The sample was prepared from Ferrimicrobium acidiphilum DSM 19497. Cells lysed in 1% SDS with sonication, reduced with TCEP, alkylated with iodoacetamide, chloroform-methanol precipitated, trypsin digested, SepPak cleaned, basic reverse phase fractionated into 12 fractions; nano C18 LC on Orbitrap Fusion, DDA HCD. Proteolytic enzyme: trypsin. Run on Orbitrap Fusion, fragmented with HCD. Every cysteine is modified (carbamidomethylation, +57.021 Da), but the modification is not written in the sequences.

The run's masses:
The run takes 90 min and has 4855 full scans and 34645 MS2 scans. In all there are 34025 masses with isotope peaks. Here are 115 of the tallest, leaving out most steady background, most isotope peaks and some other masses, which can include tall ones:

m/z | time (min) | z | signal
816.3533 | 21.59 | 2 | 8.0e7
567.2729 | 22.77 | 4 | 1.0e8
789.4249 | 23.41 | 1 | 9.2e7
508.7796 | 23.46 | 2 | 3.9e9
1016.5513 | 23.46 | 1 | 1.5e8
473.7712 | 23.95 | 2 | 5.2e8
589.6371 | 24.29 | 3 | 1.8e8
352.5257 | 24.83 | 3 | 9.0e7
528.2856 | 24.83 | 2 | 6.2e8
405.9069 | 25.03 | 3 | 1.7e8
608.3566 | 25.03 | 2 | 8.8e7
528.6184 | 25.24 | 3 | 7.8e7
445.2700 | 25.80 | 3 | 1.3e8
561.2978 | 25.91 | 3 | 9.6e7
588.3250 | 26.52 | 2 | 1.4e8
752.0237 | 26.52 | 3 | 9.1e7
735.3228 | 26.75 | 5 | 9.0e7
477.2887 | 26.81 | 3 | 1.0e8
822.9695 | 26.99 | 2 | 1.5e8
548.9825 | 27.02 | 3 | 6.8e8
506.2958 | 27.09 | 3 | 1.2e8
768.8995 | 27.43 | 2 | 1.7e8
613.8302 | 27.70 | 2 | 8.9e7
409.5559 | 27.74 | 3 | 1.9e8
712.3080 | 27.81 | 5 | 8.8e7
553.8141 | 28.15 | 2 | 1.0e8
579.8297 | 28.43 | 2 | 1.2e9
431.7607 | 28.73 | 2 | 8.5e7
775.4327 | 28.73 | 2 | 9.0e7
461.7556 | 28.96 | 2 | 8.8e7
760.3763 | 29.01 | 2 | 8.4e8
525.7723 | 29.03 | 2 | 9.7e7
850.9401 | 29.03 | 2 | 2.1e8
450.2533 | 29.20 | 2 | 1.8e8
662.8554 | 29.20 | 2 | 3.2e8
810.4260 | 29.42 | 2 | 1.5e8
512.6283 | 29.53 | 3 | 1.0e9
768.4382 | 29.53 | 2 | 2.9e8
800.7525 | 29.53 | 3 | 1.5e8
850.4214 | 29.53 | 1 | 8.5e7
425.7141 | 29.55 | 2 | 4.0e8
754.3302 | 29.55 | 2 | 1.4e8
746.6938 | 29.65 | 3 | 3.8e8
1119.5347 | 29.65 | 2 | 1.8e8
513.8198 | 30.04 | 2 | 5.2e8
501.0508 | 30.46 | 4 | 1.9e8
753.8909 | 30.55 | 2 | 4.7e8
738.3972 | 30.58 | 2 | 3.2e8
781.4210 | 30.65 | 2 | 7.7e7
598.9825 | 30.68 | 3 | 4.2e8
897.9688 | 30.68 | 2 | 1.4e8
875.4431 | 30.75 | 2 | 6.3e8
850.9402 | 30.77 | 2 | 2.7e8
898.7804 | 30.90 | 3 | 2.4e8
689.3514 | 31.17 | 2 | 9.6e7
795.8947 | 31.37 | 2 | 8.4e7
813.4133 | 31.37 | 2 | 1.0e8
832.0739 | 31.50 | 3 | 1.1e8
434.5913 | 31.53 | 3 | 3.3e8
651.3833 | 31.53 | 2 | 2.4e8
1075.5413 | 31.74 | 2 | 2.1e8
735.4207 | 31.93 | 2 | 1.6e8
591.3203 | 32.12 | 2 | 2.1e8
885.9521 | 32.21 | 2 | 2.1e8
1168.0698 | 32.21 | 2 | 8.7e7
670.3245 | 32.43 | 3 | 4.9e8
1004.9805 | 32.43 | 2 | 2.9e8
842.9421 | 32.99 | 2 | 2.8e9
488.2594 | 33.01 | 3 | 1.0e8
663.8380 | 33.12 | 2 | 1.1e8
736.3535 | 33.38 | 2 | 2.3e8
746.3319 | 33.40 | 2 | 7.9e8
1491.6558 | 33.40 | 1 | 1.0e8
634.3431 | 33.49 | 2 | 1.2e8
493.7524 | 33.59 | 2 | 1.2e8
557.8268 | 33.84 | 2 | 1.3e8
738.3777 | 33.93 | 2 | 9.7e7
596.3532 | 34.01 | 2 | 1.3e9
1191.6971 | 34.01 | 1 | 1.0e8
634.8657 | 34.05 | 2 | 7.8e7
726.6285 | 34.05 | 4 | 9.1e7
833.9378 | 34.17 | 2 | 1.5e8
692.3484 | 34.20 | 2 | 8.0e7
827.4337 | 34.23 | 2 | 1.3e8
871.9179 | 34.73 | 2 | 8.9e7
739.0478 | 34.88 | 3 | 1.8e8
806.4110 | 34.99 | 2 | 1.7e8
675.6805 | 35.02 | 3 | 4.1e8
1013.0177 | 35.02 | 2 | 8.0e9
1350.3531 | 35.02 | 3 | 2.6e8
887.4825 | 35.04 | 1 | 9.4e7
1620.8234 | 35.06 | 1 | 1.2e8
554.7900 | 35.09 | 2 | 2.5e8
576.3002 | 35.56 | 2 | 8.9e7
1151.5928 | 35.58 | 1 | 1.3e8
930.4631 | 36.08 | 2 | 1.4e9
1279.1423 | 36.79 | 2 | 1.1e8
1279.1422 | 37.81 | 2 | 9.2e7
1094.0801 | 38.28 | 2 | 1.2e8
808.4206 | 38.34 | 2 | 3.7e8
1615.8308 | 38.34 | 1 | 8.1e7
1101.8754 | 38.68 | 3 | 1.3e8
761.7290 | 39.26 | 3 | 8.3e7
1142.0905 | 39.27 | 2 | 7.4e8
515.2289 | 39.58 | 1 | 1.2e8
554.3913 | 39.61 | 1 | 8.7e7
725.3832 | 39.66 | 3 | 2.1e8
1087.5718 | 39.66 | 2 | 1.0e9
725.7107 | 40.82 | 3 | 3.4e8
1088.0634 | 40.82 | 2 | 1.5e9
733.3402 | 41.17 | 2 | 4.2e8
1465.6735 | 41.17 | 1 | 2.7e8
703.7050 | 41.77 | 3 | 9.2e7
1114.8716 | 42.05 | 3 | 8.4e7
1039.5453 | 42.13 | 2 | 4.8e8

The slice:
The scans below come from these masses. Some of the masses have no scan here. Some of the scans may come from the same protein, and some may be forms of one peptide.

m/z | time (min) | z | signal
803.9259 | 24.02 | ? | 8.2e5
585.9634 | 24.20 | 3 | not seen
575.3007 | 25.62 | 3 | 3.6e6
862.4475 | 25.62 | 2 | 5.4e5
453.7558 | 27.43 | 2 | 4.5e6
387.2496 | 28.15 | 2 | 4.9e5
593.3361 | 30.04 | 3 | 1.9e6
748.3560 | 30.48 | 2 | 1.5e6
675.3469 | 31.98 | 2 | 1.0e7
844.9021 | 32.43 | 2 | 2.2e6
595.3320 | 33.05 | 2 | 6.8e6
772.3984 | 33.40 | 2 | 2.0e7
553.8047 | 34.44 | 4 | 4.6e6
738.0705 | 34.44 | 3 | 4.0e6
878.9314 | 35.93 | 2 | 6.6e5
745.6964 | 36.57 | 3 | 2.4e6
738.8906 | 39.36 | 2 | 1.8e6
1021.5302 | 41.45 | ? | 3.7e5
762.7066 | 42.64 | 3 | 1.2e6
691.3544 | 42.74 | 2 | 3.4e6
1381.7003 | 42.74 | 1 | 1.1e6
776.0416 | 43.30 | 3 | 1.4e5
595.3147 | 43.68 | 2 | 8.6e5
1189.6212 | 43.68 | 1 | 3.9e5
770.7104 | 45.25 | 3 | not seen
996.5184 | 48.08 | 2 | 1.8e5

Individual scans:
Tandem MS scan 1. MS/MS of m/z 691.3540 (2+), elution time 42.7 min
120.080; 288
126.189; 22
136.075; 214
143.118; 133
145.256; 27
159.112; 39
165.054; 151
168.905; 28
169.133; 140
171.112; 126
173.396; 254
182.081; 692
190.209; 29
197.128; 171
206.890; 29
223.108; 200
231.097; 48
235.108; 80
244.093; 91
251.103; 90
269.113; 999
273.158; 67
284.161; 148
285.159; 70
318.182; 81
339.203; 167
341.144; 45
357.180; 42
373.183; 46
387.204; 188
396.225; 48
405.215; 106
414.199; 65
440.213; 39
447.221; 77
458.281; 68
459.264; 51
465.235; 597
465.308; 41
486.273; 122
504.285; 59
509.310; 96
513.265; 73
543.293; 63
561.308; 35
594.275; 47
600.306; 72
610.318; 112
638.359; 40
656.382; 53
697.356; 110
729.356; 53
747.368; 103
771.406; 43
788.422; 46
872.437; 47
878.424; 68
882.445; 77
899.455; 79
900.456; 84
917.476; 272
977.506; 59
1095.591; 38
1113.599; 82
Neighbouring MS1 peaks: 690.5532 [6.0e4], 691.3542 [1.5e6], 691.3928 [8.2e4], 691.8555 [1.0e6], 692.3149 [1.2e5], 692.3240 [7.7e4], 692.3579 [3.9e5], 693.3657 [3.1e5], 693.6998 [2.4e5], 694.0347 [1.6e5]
Best candidate: GIFSVGLNEPVSY
Match confidence: 99%
Other possibilities: none
From: D-3-phosphoglycerate dehydrogenase (serA, A0A0D8FW32)
What each peak is: 120.080: Imm-F; 136.075: Imm-Y; 143.118: a2; 169.133: internal PV-CO; 171.112: b2; 182.081: y1; 197.128: internal PV; 235.108: internal FS; 244.093: internal NE; 251.103: y2-H2O; 269.113: y2; 284.161: internal PVS; 318.182: b3; 341.144: internal NEP; 357.180: internal LNE; 387.204: b4-H2O; 405.215: b4; 414.199: internal GLNE; 440.213: internal NEPV; 447.221: y4-H2O; 465.235: y4; 486.273: b5-H2O; 504.285: b5; 543.293: b6-H2O; 561.308: b6; 594.275: y5; 656.382: b7-H2O; 771.406: b8-NH3; 788.422: b8; 878.424: y8; 899.455: b9-H2O; 900.456: b9-NH3; 917.476: b9; 977.506: y9; 1095.591: b11-H2O; 1113.599: b11

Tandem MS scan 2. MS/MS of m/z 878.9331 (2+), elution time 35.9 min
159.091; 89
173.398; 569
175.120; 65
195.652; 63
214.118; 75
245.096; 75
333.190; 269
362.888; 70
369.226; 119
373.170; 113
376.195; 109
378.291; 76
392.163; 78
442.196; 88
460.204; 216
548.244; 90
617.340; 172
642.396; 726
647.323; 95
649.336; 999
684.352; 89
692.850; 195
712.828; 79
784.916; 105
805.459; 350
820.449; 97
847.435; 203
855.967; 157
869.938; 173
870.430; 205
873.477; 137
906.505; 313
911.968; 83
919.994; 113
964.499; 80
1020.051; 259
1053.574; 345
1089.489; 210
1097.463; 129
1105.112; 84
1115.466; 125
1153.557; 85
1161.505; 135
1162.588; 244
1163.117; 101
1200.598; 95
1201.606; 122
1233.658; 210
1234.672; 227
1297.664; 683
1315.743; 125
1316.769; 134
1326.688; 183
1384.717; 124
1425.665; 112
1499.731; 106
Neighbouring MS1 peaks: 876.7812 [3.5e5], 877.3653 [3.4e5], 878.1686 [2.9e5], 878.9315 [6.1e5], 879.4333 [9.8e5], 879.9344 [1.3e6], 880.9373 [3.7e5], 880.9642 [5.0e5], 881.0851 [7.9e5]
Best candidate: SGLDSPM[Oxidation]FTYPLVGTR
Match confidence: 98%
Other possibilities: none
From: Glycosyltransferase RgtA/B/C/D-like domain-containing protein (FEAC_29130, A0A0D8FQC8)
What each peak is: 175.120: y1; 245.096: internal PM[Oxidation]; 333.190: y3; 373.170: b4; 392.163: internal PM[Oxidation]F; 442.196: b5-H2O; 460.204: b5; 617.340: y11-CH4SO(2+); 642.396: y6; 649.336: y11(2+); 692.850: y12(2+); 805.459: y7; 869.938: precursor-H2O(2+); 870.430: precursor-NH3(2+); 906.505: y8; 1053.574: y9; 1097.463: b10-H2O; 1115.466: b10; 1200.598: y10; 1201.606: y10 iso1; 1233.658: y11-CH4SO; 1234.672: y11-CH4SO iso1; 1297.664: y11; 1384.717: y12; 1499.731: y13

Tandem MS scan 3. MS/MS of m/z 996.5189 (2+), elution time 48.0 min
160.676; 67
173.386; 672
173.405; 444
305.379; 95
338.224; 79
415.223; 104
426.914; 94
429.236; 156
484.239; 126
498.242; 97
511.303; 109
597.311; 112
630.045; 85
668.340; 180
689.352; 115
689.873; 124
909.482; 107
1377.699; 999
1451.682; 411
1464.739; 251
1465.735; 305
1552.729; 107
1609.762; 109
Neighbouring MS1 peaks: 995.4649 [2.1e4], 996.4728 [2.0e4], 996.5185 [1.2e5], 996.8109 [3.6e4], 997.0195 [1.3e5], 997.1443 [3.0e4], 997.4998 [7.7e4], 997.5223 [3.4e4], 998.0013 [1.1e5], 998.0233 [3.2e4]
Best candidate: VSLDLSPEELLQAVQDVH
Match confidence: 90%
Other possibilities: none
From: D-3-phosphoglycerate dehydrogenase (serA, A0A0D8FW32)
What each peak is: 415.223: b4; 429.236: internal SLDL; 597.311: y5; 668.340: y6; 689.352: y12(2+); 909.482: y8; 1377.699: y12; 1464.739: y13; 1465.735: y13 iso1

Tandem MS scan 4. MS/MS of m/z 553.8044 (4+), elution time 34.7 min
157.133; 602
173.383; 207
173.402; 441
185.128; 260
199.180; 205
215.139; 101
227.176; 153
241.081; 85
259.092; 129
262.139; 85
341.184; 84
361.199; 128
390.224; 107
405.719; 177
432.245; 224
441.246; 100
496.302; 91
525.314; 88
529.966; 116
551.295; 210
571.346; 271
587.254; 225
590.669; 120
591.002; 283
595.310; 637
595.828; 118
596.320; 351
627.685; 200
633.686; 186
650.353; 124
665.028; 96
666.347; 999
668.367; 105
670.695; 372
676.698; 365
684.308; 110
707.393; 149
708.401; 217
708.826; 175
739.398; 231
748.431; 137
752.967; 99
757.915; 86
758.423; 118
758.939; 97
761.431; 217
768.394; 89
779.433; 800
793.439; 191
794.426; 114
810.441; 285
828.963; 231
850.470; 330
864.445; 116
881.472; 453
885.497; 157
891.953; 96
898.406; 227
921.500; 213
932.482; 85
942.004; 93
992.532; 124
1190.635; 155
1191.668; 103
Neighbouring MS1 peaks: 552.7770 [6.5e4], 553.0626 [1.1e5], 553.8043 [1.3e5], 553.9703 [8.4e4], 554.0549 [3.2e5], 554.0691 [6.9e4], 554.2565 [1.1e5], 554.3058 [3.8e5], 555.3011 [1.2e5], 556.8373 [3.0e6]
Best candidate: ALEELAATHAVDVLAHPDLVK
Match confidence: 99%
Other possibilities: none
From: Histidinol-phosphatase (FEAC_18500, A0A0D8FTC4)
What each peak is: 157.133: a2; 185.128: b2; 390.224: y7(2+); 496.302: y9(2+); 571.346: y5; 590.669: y17(3+); 633.686: y18(3+); 676.698: y19(3+); 707.393: y13(2+); 708.401: y6; 757.915: y14(2+); 758.423: y14(2+) iso1; 761.431: y7-H2O; 779.433: y7; 793.439: y15(2+); 828.963: y16(2+); 885.497: y17(2+)

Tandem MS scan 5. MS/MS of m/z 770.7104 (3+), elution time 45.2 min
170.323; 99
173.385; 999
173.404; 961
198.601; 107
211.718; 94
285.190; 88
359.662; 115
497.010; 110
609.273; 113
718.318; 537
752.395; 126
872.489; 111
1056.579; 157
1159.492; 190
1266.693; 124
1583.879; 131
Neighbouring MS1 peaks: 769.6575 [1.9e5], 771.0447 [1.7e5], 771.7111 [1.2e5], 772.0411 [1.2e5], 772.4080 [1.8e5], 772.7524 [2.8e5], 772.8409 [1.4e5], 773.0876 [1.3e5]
Best candidate: AAGLPIVMGLEVDYYPEAMDR
Match confidence: 60%
Other possibilities: none
From: Histidinol-phosphatase (FEAC_18500, A0A0D8FTC4), if the peptide is right
What each peak is: 359.662: y6(2+); 718.318: y6; 1159.492: y9; 1266.693: b13

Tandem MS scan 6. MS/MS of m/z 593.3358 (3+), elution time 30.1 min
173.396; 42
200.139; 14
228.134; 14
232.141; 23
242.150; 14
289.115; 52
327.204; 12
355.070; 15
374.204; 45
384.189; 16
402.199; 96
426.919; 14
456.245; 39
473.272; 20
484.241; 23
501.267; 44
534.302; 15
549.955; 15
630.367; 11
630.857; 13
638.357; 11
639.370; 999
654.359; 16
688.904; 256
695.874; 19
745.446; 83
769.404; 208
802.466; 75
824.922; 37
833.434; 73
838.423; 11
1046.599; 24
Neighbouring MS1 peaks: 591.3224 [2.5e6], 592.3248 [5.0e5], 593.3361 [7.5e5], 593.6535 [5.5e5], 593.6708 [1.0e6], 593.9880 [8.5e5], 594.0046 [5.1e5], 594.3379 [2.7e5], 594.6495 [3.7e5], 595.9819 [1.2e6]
Best candidate: SSNLVPIGSIRPPVEGR
Match confidence: 90%
Other possibilities: none
From: Acetolactate synthase small subunit (ilvH, A0A0D8FWZ6)
What each peak is: 200.139: internal NL-CO; 228.134: internal NL; 232.141: y2; 289.115: b3; 327.204: internal NLV; 374.204: a4; 384.189: b4-H2O; 402.199: b4; 473.272: a5; 484.241: b5-NH3; 501.267: b5; 534.302: y10(2+); 630.367: y12-H2O(2+); 630.857: y12-NH3(2+); 639.370: y12(2+); 654.359: y6; 688.904: y13(2+); 745.446: y14(2+); 802.466: y15(2+); 838.423: b9-NH3

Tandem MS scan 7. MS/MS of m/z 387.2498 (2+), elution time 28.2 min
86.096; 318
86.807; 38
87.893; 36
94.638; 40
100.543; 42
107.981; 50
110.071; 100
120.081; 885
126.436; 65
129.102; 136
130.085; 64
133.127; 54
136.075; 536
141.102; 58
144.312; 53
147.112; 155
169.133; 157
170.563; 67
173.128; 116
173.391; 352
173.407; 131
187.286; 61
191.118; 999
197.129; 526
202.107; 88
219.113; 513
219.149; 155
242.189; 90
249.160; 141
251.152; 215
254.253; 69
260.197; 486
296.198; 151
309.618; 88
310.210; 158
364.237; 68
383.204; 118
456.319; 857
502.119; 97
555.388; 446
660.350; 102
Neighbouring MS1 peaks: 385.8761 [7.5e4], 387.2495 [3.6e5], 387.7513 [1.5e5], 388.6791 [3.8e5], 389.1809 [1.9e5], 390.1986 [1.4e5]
Best candidate: AFVPVIK
Match confidence: 90%
Other possibilities: none
From: Glycosyltransferase RgtA/B/C/D-like domain-containing protein (FEAC_29130, A0A0D8FQC8)
What each peak is: 86.096: Imm-L/I; 120.081: Imm-F; 129.102: y1-H2O; 130.085: y1-NH3; 147.112: y1; 169.133: internal VP-CO; 191.118: a2; 197.129: internal VP; 219.113: b2; 242.189: y2-H2O; 260.197: y2; 296.198: internal VPV; 310.210: internal PVI; 456.319: y4; 555.388: y5

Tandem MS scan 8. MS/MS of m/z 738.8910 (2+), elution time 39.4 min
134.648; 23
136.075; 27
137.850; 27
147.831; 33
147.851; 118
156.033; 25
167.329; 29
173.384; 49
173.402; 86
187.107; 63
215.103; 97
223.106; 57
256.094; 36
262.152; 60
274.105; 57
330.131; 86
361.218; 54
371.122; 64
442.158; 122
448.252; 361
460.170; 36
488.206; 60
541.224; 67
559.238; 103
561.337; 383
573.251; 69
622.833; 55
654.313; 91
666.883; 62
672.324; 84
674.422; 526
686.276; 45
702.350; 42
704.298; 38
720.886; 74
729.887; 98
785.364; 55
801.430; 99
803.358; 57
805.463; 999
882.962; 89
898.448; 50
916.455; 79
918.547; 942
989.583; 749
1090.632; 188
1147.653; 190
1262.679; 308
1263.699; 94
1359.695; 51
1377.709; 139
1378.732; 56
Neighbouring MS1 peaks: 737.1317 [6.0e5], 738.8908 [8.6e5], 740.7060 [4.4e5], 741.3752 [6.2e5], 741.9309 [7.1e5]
Best candidate: VDDGTALMLLSVSR
Match confidence: 99%
Other possibilities: none
From: D-3-phosphoglycerate dehydrogenase (serA, A0A0D8FW32)
What each peak is: 187.107: a2; 215.103: b2; 256.094: internal DGT-H2O; 262.152: y2; 274.105: internal DGT; 330.131: b3; 361.218: y3; 448.252: y4; 541.224: b6-H2O; 559.238: b6; 561.337: y5; 622.833: y12-H2O(2+); 654.313: b7-H2O; 672.324: b7; 674.422: y6; 729.887: precursor-H2O(2+); 803.358: b8; 805.463: y7; 916.455: b9; 918.547: y8; 989.583: y9; 1090.632: y10; 1147.653: y11; 1262.679: y12; 1359.695: y13-H2O; 1377.709: y13

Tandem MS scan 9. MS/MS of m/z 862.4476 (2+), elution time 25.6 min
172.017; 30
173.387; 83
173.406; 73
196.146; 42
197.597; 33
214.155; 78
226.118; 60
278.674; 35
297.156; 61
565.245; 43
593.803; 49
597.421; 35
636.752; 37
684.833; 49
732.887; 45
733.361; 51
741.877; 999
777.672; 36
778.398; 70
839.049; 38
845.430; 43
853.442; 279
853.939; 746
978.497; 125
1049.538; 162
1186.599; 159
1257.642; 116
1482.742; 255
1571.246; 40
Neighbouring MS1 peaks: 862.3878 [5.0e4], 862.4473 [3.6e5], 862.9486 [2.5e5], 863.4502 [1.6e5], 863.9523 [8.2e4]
Best candidate: QIPQAHASLTSGTWAR
Match confidence: 90%
Other possibilities: none
From: D-3-phosphoglycerate dehydrogenase (serA, A0A0D8FW32)
What each peak is: 214.155: a2; 226.118: internal PQ; 297.156: internal PQA; 593.803: y11(2+); 684.833: y13-NH3(2+); 733.361: y14-NH3(2+); 741.877: y14(2+); 853.442: precursor-H2O(2+); 853.939: precursor-NH3(2+); 978.497: y9; 1049.538: y10; 1186.599: y11; 1257.642: y12; 1482.742: y14

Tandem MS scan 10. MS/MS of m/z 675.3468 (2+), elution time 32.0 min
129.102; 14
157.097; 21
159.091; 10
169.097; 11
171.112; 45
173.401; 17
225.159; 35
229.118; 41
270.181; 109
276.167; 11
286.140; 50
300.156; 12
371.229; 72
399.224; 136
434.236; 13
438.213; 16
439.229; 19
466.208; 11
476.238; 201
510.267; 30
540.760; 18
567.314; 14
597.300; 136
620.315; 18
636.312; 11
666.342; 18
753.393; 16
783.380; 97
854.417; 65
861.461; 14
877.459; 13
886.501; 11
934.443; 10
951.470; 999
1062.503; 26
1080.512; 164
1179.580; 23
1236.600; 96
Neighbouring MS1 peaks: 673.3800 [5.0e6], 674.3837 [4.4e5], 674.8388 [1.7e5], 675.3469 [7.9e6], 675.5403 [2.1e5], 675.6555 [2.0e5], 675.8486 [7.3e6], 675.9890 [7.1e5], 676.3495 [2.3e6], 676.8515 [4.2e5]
Best candidate: IGVEPAWSAYTR
Match confidence: 99%
Other possibilities: none
From: Histidinol-phosphatase (FEAC_18500, A0A0D8FTC4)
What each peak is: 129.102: internal GV-CO; 157.097: internal GV; 159.091: Imm-W; 169.097: internal PA; 171.112: b2; 229.118: internal VE; 270.181: b3; 276.167: y2; 286.140: internal GVE; 371.229: a4; 399.224: b4; 439.229: y3; 476.238: y8(2+); 510.267: y4; 540.760: y9(2+); 567.314: b6; 597.300: y5; 666.342: precursor-H2O(2+); 753.393: b7; 783.380: y6; 854.417: y7; 934.443: y8-NH3; 951.470: y8; 1062.503: y9-H2O; 1080.512: y9; 1179.580: y10; 1236.600: y11

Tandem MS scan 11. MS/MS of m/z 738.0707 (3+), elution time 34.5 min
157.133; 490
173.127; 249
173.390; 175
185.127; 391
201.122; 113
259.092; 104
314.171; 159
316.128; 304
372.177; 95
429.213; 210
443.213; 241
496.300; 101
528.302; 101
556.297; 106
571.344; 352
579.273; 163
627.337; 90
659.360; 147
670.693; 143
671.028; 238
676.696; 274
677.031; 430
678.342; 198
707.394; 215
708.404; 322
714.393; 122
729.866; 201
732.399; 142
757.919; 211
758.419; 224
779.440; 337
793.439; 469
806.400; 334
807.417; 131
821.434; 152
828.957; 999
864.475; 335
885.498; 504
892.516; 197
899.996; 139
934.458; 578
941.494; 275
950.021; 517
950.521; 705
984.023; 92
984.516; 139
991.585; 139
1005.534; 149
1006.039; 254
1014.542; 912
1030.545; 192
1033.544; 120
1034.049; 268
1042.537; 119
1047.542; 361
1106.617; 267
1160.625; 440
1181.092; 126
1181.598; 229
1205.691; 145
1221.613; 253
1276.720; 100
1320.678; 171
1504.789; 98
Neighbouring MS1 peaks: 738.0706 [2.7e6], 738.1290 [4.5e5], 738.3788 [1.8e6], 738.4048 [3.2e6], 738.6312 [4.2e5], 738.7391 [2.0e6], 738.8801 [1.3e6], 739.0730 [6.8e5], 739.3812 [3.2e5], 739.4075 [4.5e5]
Same neutral mass as scan 4, at another charge and at about the same time. Shared peaks include scan 4's y7, y9(2+), y13(2+), y14(2+), y15(2+), y16(2+), y17(2+) and y19(3+).
Best candidate: ALEELAATHAVDVLAHPDLVK
Match confidence: 99%
Other possibilities: none
From: Histidinol-phosphatase (FEAC_18500, A0A0D8FTC4)
What each peak is: 157.133: a2; 185.127: b2; 259.092: internal EE; 314.171: b3; 372.177: internal LEE; 443.213: b4; 496.300: y9(2+); 528.302: a5; 556.297: b5; 571.344: y5; 627.337: b6; 676.696: y19(3+); 677.031: y19(3+) iso1; 707.394: y13(2+); 708.404: y6; 714.393: y20(3+); 732.399: precursor-NH3(3+); 757.919: y14(2+); 758.419: y14(2+) iso1; 779.440: y7; 793.439: y15(2+); 821.434: b16(2+); 828.957: y16(2+); 885.498: y17(2+); 892.516: y8; 950.021: y18(2+); 950.521: y18(2+) iso1; 984.023: b19(2+); 991.585: y9; 1005.534: y19-H2O(2+); 1006.039: y19-H2O(2+) iso1; 1014.542: y19(2+); 1033.544: b20(2+); 1034.049: b20(2+) iso1; 1106.617: y10; 1205.691: y11; 1221.613: b12; 1276.720: y12; 1320.678: b13; 1504.789: b15
Likely also present: WELLQQVDTSTR, 2+, precursor 738.38. Ions: 316.128: b2; 429.213: b3; 579.273: y5; 678.342: y6; 806.400: y7; 934.458: y8; 1047.542: y9; 1160.625: y10

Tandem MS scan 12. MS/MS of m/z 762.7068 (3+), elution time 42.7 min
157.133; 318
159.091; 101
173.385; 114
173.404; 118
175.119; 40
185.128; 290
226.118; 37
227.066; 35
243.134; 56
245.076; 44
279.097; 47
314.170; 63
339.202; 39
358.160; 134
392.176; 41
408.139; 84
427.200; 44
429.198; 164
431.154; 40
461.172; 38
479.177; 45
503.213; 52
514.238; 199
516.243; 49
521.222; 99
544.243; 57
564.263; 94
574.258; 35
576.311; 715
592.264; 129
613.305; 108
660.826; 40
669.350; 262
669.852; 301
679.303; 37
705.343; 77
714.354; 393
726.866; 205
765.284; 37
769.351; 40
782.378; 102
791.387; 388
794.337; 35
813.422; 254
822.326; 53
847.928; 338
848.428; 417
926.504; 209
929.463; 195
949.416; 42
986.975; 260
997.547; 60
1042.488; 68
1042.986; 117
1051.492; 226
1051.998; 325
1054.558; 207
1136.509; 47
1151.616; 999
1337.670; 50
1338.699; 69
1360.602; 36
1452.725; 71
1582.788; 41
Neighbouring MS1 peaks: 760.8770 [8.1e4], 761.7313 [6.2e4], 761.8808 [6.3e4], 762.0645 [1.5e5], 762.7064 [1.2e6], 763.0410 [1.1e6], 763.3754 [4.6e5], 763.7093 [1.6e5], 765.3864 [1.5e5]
Best candidate: ALEDYLEDWPGALVTVSHDR
Match confidence: 99%
Other possibilities: none
From: Putative ABC transporter ATP-binding protein YjjK (yjjK, A0A0D8FV61)
What each peak is: 157.133: a2; 159.091: Imm-W; 175.119: y1; 185.128: b2; 226.118: internal PGA; 227.066: internal ED-H2O; 243.134: internal LE; 245.076: internal ED; 279.097: internal DY; 314.170: b3; 339.202: internal PGAL; 358.160: internal LED; 408.139: internal EDY; 427.200: y3; 429.198: b4; 431.154: internal EDW; 514.238: y4; 521.222: internal LEDY; 544.243: internal LEDW; 564.263: a5; 574.258: b5-H2O; 576.311: y11(2+); 592.264: b5; 613.305: y5; 669.350: y12(2+); 669.852: y12(2+) iso1; 705.343: b6; 714.354: y6; 726.866: y13(2+); 782.378: y14-H2O(2+); 791.387: y14(2+); 813.422: y7; 847.928: y15(2+); 848.428: y15(2+) iso1; 926.504: y8; 929.463: y16(2+); 949.416: b8; 986.975: y17(2+); 997.547: y9; 1042.488: y18-H2O(2+); 1042.986: y18-NH3(2+); 1051.492: y18(2+); 1051.998: y18(2+) iso1; 1054.558: y10; 1151.616: y11; 1360.602: b12; 1452.725: y13

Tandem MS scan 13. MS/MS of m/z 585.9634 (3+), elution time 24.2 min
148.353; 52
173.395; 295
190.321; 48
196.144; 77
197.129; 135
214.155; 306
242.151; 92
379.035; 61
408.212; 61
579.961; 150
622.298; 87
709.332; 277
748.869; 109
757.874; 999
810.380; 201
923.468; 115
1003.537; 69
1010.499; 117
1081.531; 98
Best candidate: QIPQAHASLTSGTW[Dioxidation]AR
Match confidence: 35%
Other possibilities: none
From: D-3-phosphoglycerate dehydrogenase (serA, A0A0D8FW32), if the peptide is right
What each peak is: 214.155: a2; 242.151: b2; 408.212: b8-H2O(2+); 579.961: precursor-H2O(3+); 622.298: y5; 709.332: y6; 748.869: y14-H2O(2+); 757.874: y14(2+); 810.380: y7; 923.468: y8; 1010.499: y9; 1081.531: y10

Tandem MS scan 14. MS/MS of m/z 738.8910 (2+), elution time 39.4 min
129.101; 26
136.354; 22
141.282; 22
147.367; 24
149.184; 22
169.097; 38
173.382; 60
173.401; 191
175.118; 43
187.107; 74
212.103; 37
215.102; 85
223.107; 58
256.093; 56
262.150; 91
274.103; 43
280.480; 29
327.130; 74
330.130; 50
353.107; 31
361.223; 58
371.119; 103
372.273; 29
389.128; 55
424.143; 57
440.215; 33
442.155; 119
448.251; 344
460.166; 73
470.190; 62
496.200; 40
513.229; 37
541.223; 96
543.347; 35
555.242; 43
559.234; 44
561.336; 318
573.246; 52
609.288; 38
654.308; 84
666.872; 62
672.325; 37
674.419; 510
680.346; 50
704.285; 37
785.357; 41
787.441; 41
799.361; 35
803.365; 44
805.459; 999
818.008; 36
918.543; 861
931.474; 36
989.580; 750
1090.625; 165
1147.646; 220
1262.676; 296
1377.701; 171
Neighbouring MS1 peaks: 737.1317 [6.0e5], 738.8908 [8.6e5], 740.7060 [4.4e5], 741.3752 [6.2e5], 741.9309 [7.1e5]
The same precursor as scan 8 and at about the same time. Recurring here: that scan's y6, y7, y8, y9, y10, y11, y12 and y13.
Best candidate: VDDGTALMLLSVSR
Match confidence: 99%
Other possibilities: none
From: D-3-phosphoglycerate dehydrogenase (serA, A0A0D8FW32)
What each peak is: 175.118: y1; 187.107: a2; 215.102: b2; 256.093: internal DGT-H2O; 262.150: y2; 274.103: internal DGT; 330.130: b3; 361.223: y3; 389.128: internal DDGT; 448.251: y4; 470.190: b5-H2O; 541.223: b6-H2O; 559.234: b6; 561.336: y5; 654.308: b7-H2O; 672.325: b7; 674.419: y6; 680.346: y13-H2O(2+); 785.357: b8-H2O; 787.441: y7-H2O; 803.365: b8; 805.459: y7; 918.543: y8; 989.580: y9; 1090.625: y10; 1147.646: y11; 1262.676: y12; 1377.701: y13

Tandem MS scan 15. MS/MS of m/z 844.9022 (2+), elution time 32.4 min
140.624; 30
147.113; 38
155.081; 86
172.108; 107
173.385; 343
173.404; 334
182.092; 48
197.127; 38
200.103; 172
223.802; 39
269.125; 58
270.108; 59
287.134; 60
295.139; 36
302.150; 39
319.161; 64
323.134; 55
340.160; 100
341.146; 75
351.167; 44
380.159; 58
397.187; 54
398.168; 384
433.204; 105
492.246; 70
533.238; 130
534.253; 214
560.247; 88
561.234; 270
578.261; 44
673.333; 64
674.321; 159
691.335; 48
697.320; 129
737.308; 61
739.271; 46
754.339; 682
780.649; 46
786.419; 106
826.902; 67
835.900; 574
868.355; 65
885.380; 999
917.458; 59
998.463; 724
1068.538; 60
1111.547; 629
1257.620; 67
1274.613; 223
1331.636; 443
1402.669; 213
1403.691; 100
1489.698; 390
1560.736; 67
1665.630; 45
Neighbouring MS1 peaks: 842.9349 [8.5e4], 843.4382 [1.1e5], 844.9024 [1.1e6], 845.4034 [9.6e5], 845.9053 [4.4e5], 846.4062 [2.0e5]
Best candidate: QASAGYLIMGYTNGDK
Match confidence: 99%
Other possibilities: none
From: Glycosyltransferase RgtA/B/C/D-like domain-containing protein (FEAC_29130, A0A0D8FQC8)
What each peak is: 147.113: y1; 172.108: a2; 182.092: b2-H2O; 200.103: b2; 269.125: b3-H2O; 270.108: b3-NH3; 287.134: b3; 319.161: y3; 340.160: b4-H2O; 341.146: b4-NH3; 397.187: b5-H2O; 398.168: b5-NH3; 433.204: y4; 534.253: y5; 560.247: b6-H2O; 561.234: b6-NH3; 578.261: b6; 673.333: b7-H2O; 674.321: b7-NH3; 691.335: b7; 697.320: y6; 737.308: y7-NH3; 754.339: y7; 786.419: b8-H2O; 835.900: precursor-H2O(2+); 868.355: y8-NH3; 885.380: y8; 917.458: b9-H2O; 998.463: y9; 1111.547: y10; 1274.613: y11; 1331.636: y12; 1402.669: y13; 1489.698: y14; 1560.736: y15

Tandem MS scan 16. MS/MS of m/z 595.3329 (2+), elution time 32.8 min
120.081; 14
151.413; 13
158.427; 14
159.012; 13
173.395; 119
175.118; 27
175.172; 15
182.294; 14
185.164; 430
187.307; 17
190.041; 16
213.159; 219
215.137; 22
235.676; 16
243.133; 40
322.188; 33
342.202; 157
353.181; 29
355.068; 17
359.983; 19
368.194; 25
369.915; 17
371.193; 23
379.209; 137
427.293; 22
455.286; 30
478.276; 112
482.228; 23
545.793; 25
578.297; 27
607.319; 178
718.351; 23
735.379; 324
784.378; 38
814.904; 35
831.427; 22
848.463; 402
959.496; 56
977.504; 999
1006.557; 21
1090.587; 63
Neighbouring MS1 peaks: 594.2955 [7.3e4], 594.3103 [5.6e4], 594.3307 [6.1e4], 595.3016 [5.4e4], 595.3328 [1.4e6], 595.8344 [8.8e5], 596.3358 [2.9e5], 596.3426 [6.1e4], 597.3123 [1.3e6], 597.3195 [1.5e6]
Best candidate: VIELQEVGFR
Match confidence: 99%
Other possibilities: none
From: Putative ABC transporter ATP-binding protein YjjK (yjjK, A0A0D8FV61)
What each peak is: 120.081: Imm-F; 175.118: y1; 185.164: a2; 213.159: b2; 215.137: internal IE-CO; 243.133: internal IE; 322.188: y2; 342.202: b3; 353.181: internal ELQ-H2O; 368.194: y6(2+); 371.193: internal ELQ; 379.209: y3; 427.293: a4; 455.286: b4; 478.276: y4; 545.793: y9(2+); 607.319: y5; 718.351: y6-NH3; 735.379: y6; 831.427: y7-NH3; 848.463: y7; 959.496: y8-H2O; 977.504: y8; 1090.587: y9

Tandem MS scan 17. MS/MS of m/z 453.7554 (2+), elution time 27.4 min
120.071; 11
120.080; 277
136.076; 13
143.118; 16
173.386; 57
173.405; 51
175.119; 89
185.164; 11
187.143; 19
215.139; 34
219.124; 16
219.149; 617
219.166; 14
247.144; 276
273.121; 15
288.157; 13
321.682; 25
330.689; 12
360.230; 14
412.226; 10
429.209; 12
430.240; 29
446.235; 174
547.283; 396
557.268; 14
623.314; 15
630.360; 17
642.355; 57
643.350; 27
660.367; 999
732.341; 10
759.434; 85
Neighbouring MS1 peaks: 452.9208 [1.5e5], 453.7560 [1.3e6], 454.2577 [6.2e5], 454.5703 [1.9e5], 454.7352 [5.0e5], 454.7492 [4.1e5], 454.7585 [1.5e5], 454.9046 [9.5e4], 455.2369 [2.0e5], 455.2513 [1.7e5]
Best candidate: FVLTGVN[Deamidated]R
Match confidence: 98%
Other possibilities: none
From: Glycosyltransferase RgtA/B/C/D-like domain-containing protein (FEAC_29130, A0A0D8FQC8)
What each peak is: 120.080: Imm-F; 175.119: y1; 187.143: internal LT-CO; 215.139: internal LT; 219.149: a2; 247.144: b2; 273.121: y2-NH3; 321.682: y6-H2O(2+); 330.689: y6(2+); 360.230: b3; 429.209: y4-NH3; 446.235: y4; 547.283: y5; 642.355: y6-H2O; 660.367: y6; 759.434: y7

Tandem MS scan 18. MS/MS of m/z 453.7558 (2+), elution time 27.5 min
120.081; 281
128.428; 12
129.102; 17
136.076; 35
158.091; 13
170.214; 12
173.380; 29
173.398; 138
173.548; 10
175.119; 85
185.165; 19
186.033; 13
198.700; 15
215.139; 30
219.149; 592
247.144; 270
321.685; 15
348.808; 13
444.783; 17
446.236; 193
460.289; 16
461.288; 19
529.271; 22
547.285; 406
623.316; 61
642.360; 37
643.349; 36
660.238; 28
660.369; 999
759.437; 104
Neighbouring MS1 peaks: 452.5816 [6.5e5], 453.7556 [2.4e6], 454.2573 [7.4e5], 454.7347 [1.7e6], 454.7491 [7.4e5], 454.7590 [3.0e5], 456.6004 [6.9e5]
The same precursor as scan 17 and at about the same time. The peaks in common include that scan's b2, y1, y4, y5, y6 and y7.
Best candidate: FVLTGVN[Deamidated]R
Match confidence: 95%
Other possibilities: none
From: Glycosyltransferase RgtA/B/C/D-like domain-containing protein (FEAC_29130, A0A0D8FQC8)
What each peak is: 120.081: Imm-F; 158.091: y1-NH3; 175.119: y1; 215.139: internal LT; 219.149: a2; 247.144: b2; 321.685: y6-H2O(2+); 446.236: y4; 529.271: y5-H2O; 547.285: y5; 642.360: y6-H2O; 660.369: y6; 759.437: y7

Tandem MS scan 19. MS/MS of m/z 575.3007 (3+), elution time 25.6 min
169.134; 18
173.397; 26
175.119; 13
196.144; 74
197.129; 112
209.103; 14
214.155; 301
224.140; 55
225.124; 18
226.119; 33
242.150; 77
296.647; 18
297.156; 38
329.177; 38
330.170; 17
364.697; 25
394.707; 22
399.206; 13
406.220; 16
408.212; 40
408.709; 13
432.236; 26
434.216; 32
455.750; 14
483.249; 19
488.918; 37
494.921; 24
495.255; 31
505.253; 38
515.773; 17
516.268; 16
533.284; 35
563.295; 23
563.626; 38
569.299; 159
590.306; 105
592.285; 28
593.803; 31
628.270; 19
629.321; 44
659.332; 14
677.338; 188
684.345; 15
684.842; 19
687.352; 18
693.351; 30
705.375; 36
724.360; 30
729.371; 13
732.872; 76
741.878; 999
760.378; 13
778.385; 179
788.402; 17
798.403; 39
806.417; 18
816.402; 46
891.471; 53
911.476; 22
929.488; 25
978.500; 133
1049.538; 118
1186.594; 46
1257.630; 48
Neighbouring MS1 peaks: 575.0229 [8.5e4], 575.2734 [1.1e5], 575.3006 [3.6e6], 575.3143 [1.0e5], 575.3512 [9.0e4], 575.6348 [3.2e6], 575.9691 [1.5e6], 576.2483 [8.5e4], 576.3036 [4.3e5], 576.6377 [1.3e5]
The same neutral mass as scan 9, at another charge and at about the same time. Shared peaks include that scan's y9, y10, y11, y11(2+), y12 and y14(2+).
Best candidate: QIPQAHASLTSGTWAR
Match confidence: 99%
Other possibilities: none
From: D-3-phosphoglycerate dehydrogenase (serA, A0A0D8FW32)
What each peak is: 175.119: y1; 209.103: internal AH; 214.155: a2; 224.140: b2-H2O; 225.124: b2-NH3; 226.119: internal PQ; 242.150: b2; 297.156: internal PQA; 329.177: b6-H2O(2+); 330.170: y6-H2O(2+); 364.697: b7-H2O(2+); 408.212: b8-H2O(2+); 432.236: y3; 434.216: internal PQAH; 494.921: y14(3+); 495.255: y14(3+) iso1; 505.253: internal PQAHA; 515.773: b10-NH3(2+); 516.268: y10-H2O(2+); 533.284: y4; 569.299: precursor-H2O(3+); 590.306: y5; 592.285: internal PQAHAS; 593.803: y11(2+); 629.321: y12(2+); 659.332: y6-H2O; 677.338: y6; 684.345: y13-H2O(2+); 684.842: y13-NH3(2+); 693.351: y13(2+); 729.371: b7-NH3; 732.872: y14-H2O(2+); 741.878: y14(2+); 760.378: y7-H2O; 778.385: y7; 816.402: b8-NH3; 891.471: y8; 929.488: b9-NH3; 978.500: y9; 1049.538: y10; 1186.594: y11; 1257.630: y12

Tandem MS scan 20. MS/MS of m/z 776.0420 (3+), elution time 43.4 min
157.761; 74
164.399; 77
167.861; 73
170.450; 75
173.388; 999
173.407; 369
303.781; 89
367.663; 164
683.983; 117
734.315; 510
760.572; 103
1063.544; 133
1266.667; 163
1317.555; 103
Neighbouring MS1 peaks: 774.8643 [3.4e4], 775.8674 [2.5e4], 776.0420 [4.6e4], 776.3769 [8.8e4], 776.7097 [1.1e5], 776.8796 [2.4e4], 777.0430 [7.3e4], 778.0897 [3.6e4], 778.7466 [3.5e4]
Best candidate: AAGLPIVMGLEVDYYPEAM[Oxidation]DR
Match confidence: 60%
Other possibilities: none
From: Histidinol-phosphatase (FEAC_18500, A0A0D8FTC4), if the peptide is right
What each peak is: 367.663: y6(2+); 734.315: y6; 1266.667: b13

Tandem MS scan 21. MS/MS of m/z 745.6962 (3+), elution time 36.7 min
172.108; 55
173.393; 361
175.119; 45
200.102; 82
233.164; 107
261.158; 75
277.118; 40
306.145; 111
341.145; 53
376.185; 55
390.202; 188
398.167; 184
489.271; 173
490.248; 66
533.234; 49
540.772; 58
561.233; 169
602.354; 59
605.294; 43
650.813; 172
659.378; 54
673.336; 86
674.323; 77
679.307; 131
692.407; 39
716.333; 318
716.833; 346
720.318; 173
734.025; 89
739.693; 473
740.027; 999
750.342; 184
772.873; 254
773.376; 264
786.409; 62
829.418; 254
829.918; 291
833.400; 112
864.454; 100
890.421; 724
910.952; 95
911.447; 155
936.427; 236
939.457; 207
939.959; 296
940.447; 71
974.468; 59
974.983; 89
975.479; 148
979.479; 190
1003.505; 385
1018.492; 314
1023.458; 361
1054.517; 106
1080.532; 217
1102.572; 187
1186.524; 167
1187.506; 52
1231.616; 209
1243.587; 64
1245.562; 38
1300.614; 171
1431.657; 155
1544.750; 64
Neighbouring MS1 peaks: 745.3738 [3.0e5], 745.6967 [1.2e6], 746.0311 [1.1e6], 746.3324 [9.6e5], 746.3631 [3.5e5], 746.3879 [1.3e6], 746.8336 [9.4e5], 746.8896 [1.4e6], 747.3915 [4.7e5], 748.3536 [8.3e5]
Relative to scan 15, the neutral mass is about 546.28 Da heavier. The peaks in common include that scan's b2. Moved by the same mass: scan 15's y4 to 979.479 (y8 here), y5 to 1080.532 (y9 here), y6 to 1243.587 (y10 here), y7 to 1300.614 (y11 here), y8 to 1431.657 (y12 here).
Best candidate: QASAGYLIMGYTN[Deamidated]GDKQ[Deamidated]LFR
Match confidence: 99%
Other possibilities: none
From: Glycosyltransferase RgtA/B/C/D-like domain-containing protein (FEAC_29130, A0A0D8FQC8)
What each peak is: 172.108: a2; 175.119: y1; 200.102: b2; 233.164: internal LF-CO; 261.158: internal LF; 341.145: b4-NH3; 390.202: internal Q[Deamidated]LF; 398.167: b5-NH3; 490.248: y8(2+); 540.772: y9(2+); 561.233: b6-NH3; 650.813: y11(2+); 673.336: b7-H2O; 674.323: b7-NH3; 692.407: y5; 716.333: y12(2+); 716.833: y12(2+) iso1; 739.693: precursor-H2O(3+); 740.027: precursor-NH3(3+); 772.873: y13(2+); 773.376: y13(2+) iso1; 786.409: b8-H2O; 829.418: y14(2+); 829.918: y14(2+) iso1; 864.454: y7; 910.952: y15(2+); 911.447: y15(2+) iso1; 939.457: y16(2+); 939.959: y16(2+) iso1; 974.468: b10-H2O; 974.983: y17(2+); 975.479: y17(2+) iso1; 979.479: y8; 1018.492: y18(2+); 1080.532: y9; 1243.587: y10; 1300.614: y11; 1431.657: y12; 1544.750: y13

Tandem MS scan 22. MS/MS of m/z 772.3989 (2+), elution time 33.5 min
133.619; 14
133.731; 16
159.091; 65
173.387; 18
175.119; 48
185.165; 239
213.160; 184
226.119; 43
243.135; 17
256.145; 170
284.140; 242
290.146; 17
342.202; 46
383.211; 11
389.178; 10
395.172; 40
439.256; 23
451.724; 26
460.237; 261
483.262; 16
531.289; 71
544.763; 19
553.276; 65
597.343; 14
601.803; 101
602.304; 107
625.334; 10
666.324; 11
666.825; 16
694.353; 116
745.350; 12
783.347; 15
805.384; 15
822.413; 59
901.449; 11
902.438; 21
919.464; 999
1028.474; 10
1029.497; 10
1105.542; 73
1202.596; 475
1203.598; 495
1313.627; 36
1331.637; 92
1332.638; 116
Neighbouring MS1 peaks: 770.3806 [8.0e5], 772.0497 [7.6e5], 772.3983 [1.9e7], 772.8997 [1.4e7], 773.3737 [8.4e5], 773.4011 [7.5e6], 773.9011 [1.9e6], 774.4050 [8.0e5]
Best candidate: VIEPWPQYAAVDR
Match confidence: 99%
Other possibilities: none
From: Glycosyltransferase RgtA/B/C/D-like domain-containing protein (FEAC_29130, A0A0D8FQC8)
What each peak is: 159.091: Imm-W; 175.119: y1; 185.165: a2; 213.160: b2; 226.119: internal PQ; 243.135: internal IE; 256.145: internal PW-CO; 284.140: internal PW; 290.146: y2; 342.202: b3; 439.256: b4; 451.724: y8-NH3(2+); 460.237: y8(2+); 531.289: y5; 544.763: y9-NH3(2+); 553.276: y9(2+); 597.343: a5; 601.803: y10(2+); 602.304: y10(2+) iso1; 625.334: b5; 666.324: y11(2+); 666.825: y11(2+) iso1; 694.353: y6; 805.384: y7-NH3; 822.413: y7; 901.449: y8-H2O; 902.438: y8-NH3; 919.464: y8; 1105.542: y9; 1202.596: y10; 1203.598: y10 iso1; 1313.627: y11-H2O; 1331.637: y11; 1332.638: y11 iso1

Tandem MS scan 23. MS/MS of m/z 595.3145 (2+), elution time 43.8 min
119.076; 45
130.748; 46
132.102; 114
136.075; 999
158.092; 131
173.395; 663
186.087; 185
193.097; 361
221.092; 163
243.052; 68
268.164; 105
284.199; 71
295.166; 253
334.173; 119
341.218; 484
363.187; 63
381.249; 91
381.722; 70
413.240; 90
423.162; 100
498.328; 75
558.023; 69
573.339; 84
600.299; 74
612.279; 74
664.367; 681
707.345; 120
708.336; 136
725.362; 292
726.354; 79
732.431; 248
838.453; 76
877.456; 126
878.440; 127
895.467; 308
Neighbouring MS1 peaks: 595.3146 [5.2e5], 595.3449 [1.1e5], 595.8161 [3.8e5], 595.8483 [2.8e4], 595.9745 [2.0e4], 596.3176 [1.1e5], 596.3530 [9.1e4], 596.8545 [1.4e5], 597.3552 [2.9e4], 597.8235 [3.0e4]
Best candidate: NAGGSAPGLLGYL
Match confidence: 99%
Other possibilities: none
From: Glycosyltransferase RgtA/B/C/D-like domain-containing protein (FEAC_29130, A0A0D8FQC8)
What each peak is: 132.102: y1; 136.075: Imm-Y; 158.092: a2; 186.087: b2; 193.097: internal GY-CO; 221.092: internal GY; 268.164: internal PGL; 284.199: internal GLL; 295.166: y2; 341.218: internal GLLG; 381.249: internal PGLL; 612.279: b8; 707.345: b9-H2O; 708.336: b9-NH3; 725.362: b9; 732.431: y7; 838.453: b10; 877.456: b11-H2O; 878.440: b11-NH3; 895.467: b11

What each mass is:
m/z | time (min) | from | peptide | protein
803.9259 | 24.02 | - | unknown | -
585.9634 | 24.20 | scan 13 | QIPQAHASLTSGTW[Dioxidation]AR (only a guess) | serA, if the peptide is right
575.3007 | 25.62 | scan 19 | QIPQAHASLTSGTWAR | serA
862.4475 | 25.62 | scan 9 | QIPQAHASLTSGTWAR | serA
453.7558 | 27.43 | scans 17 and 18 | FVLTGVN[Deamidated]R | Glycosyltransferase RgtA/B/C/D-like domain-containing protein (A0A0D8FQC8)
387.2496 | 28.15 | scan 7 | AFVPVIK | Glycosyltransferase RgtA/B/C/D-like domain-containing protein (A0A0D8FQC8)
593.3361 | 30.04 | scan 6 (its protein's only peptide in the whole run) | SSNLVPIGSIRPPVEGR | ilvH (rests on one peptide)
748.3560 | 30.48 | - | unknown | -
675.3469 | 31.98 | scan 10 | IGVEPAWSAYTR | Histidinol-phosphatase (A0A0D8FTC4)
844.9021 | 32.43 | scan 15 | QASAGYLIMGYTNGDK | Glycosyltransferase RgtA/B/C/D-like domain-containing protein (A0A0D8FQC8)
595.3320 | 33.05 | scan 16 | VIELQEVGFR | yjjK
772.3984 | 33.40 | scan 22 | VIEPWPQYAAVDR | Glycosyltransferase RgtA/B/C/D-like domain-containing protein (A0A0D8FQC8)
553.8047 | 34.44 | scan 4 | ALEELAATHAVDVLAHPDLVK | Histidinol-phosphatase (A0A0D8FTC4)
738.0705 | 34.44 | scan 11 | ALEELAATHAVDVLAHPDLVK | Histidinol-phosphatase (A0A0D8FTC4)
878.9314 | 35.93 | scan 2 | SGLDSPM[Oxidation]FTYPLVGTR | Glycosyltransferase RgtA/B/C/D-like domain-containing protein (A0A0D8FQC8)
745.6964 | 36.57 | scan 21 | QASAGYLIMGYTN[Deamidated]GDKQ[Deamidated]LFR | Glycosyltransferase RgtA/B/C/D-like domain-containing protein (A0A0D8FQC8)
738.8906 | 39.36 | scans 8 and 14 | VDDGTALMLLSVSR | serA
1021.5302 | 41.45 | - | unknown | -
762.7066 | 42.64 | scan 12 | ALEDYLEDWPGALVTVSHDR | yjjK
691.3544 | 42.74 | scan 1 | GIFSVGLNEPVSY | serA
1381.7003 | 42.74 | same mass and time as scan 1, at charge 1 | GIFSVGLNEPVSY | serA
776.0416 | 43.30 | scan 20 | AAGLPIVMGLEVDYYPEAM[Oxidation]DR (uncertain) | Histidinol-phosphatase (A0A0D8FTC4), if the peptide is right
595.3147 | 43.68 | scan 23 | NAGGSAPGLLGYL | Glycosyltransferase RgtA/B/C/D-like domain-containing protein (A0A0D8FQC8)
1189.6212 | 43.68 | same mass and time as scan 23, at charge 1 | NAGGSAPGLLGYL | Glycosyltransferase RgtA/B/C/D-like domain-containing protein (A0A0D8FQC8)
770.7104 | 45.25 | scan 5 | AAGLPIVMGLEVDYYPEAMDR (uncertain) | Histidinol-phosphatase (A0A0D8FTC4), if the peptide is right
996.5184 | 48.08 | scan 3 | VSLDLSPEELLQAVQDVH | serA

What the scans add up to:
- Scans 1, 3, 8, 9, 14 and 19: 4 peptides of D-3-phosphoglycerate dehydrogenase (serA, A0A0D8FW32). These scans cover residues 27-44, 115-130, 370-382 and 485-498 of its 527 residues. Scan 13 may belong here too.
- Scans 2, 7, 15, 17, 18, 21, 22 and 23: 7 peptides of Glycosyltransferase RgtA/B/C/D-like domain-containing protein (FEAC_29130, A0A0D8FQC8). These scans cover residues 265-277, 543-555, 565-580, 604-623, 660-667 and 758-764 of its 767 residues.
- Scans 4, 10 and 11: 2 peptides of Histidinol-phosphatase (FEAC_18500, A0A0D8FTC4). These scans cover residues 156-188 of its 290 residues. Scans 5 and 20 may belong here too.
- Scans 12 and 16: 2 peptides of Putative ABC transporter ATP-binding protein YjjK (yjjK, A0A0D8FV61). These scans cover residues 274-283 and 431-450 of its 587 residues.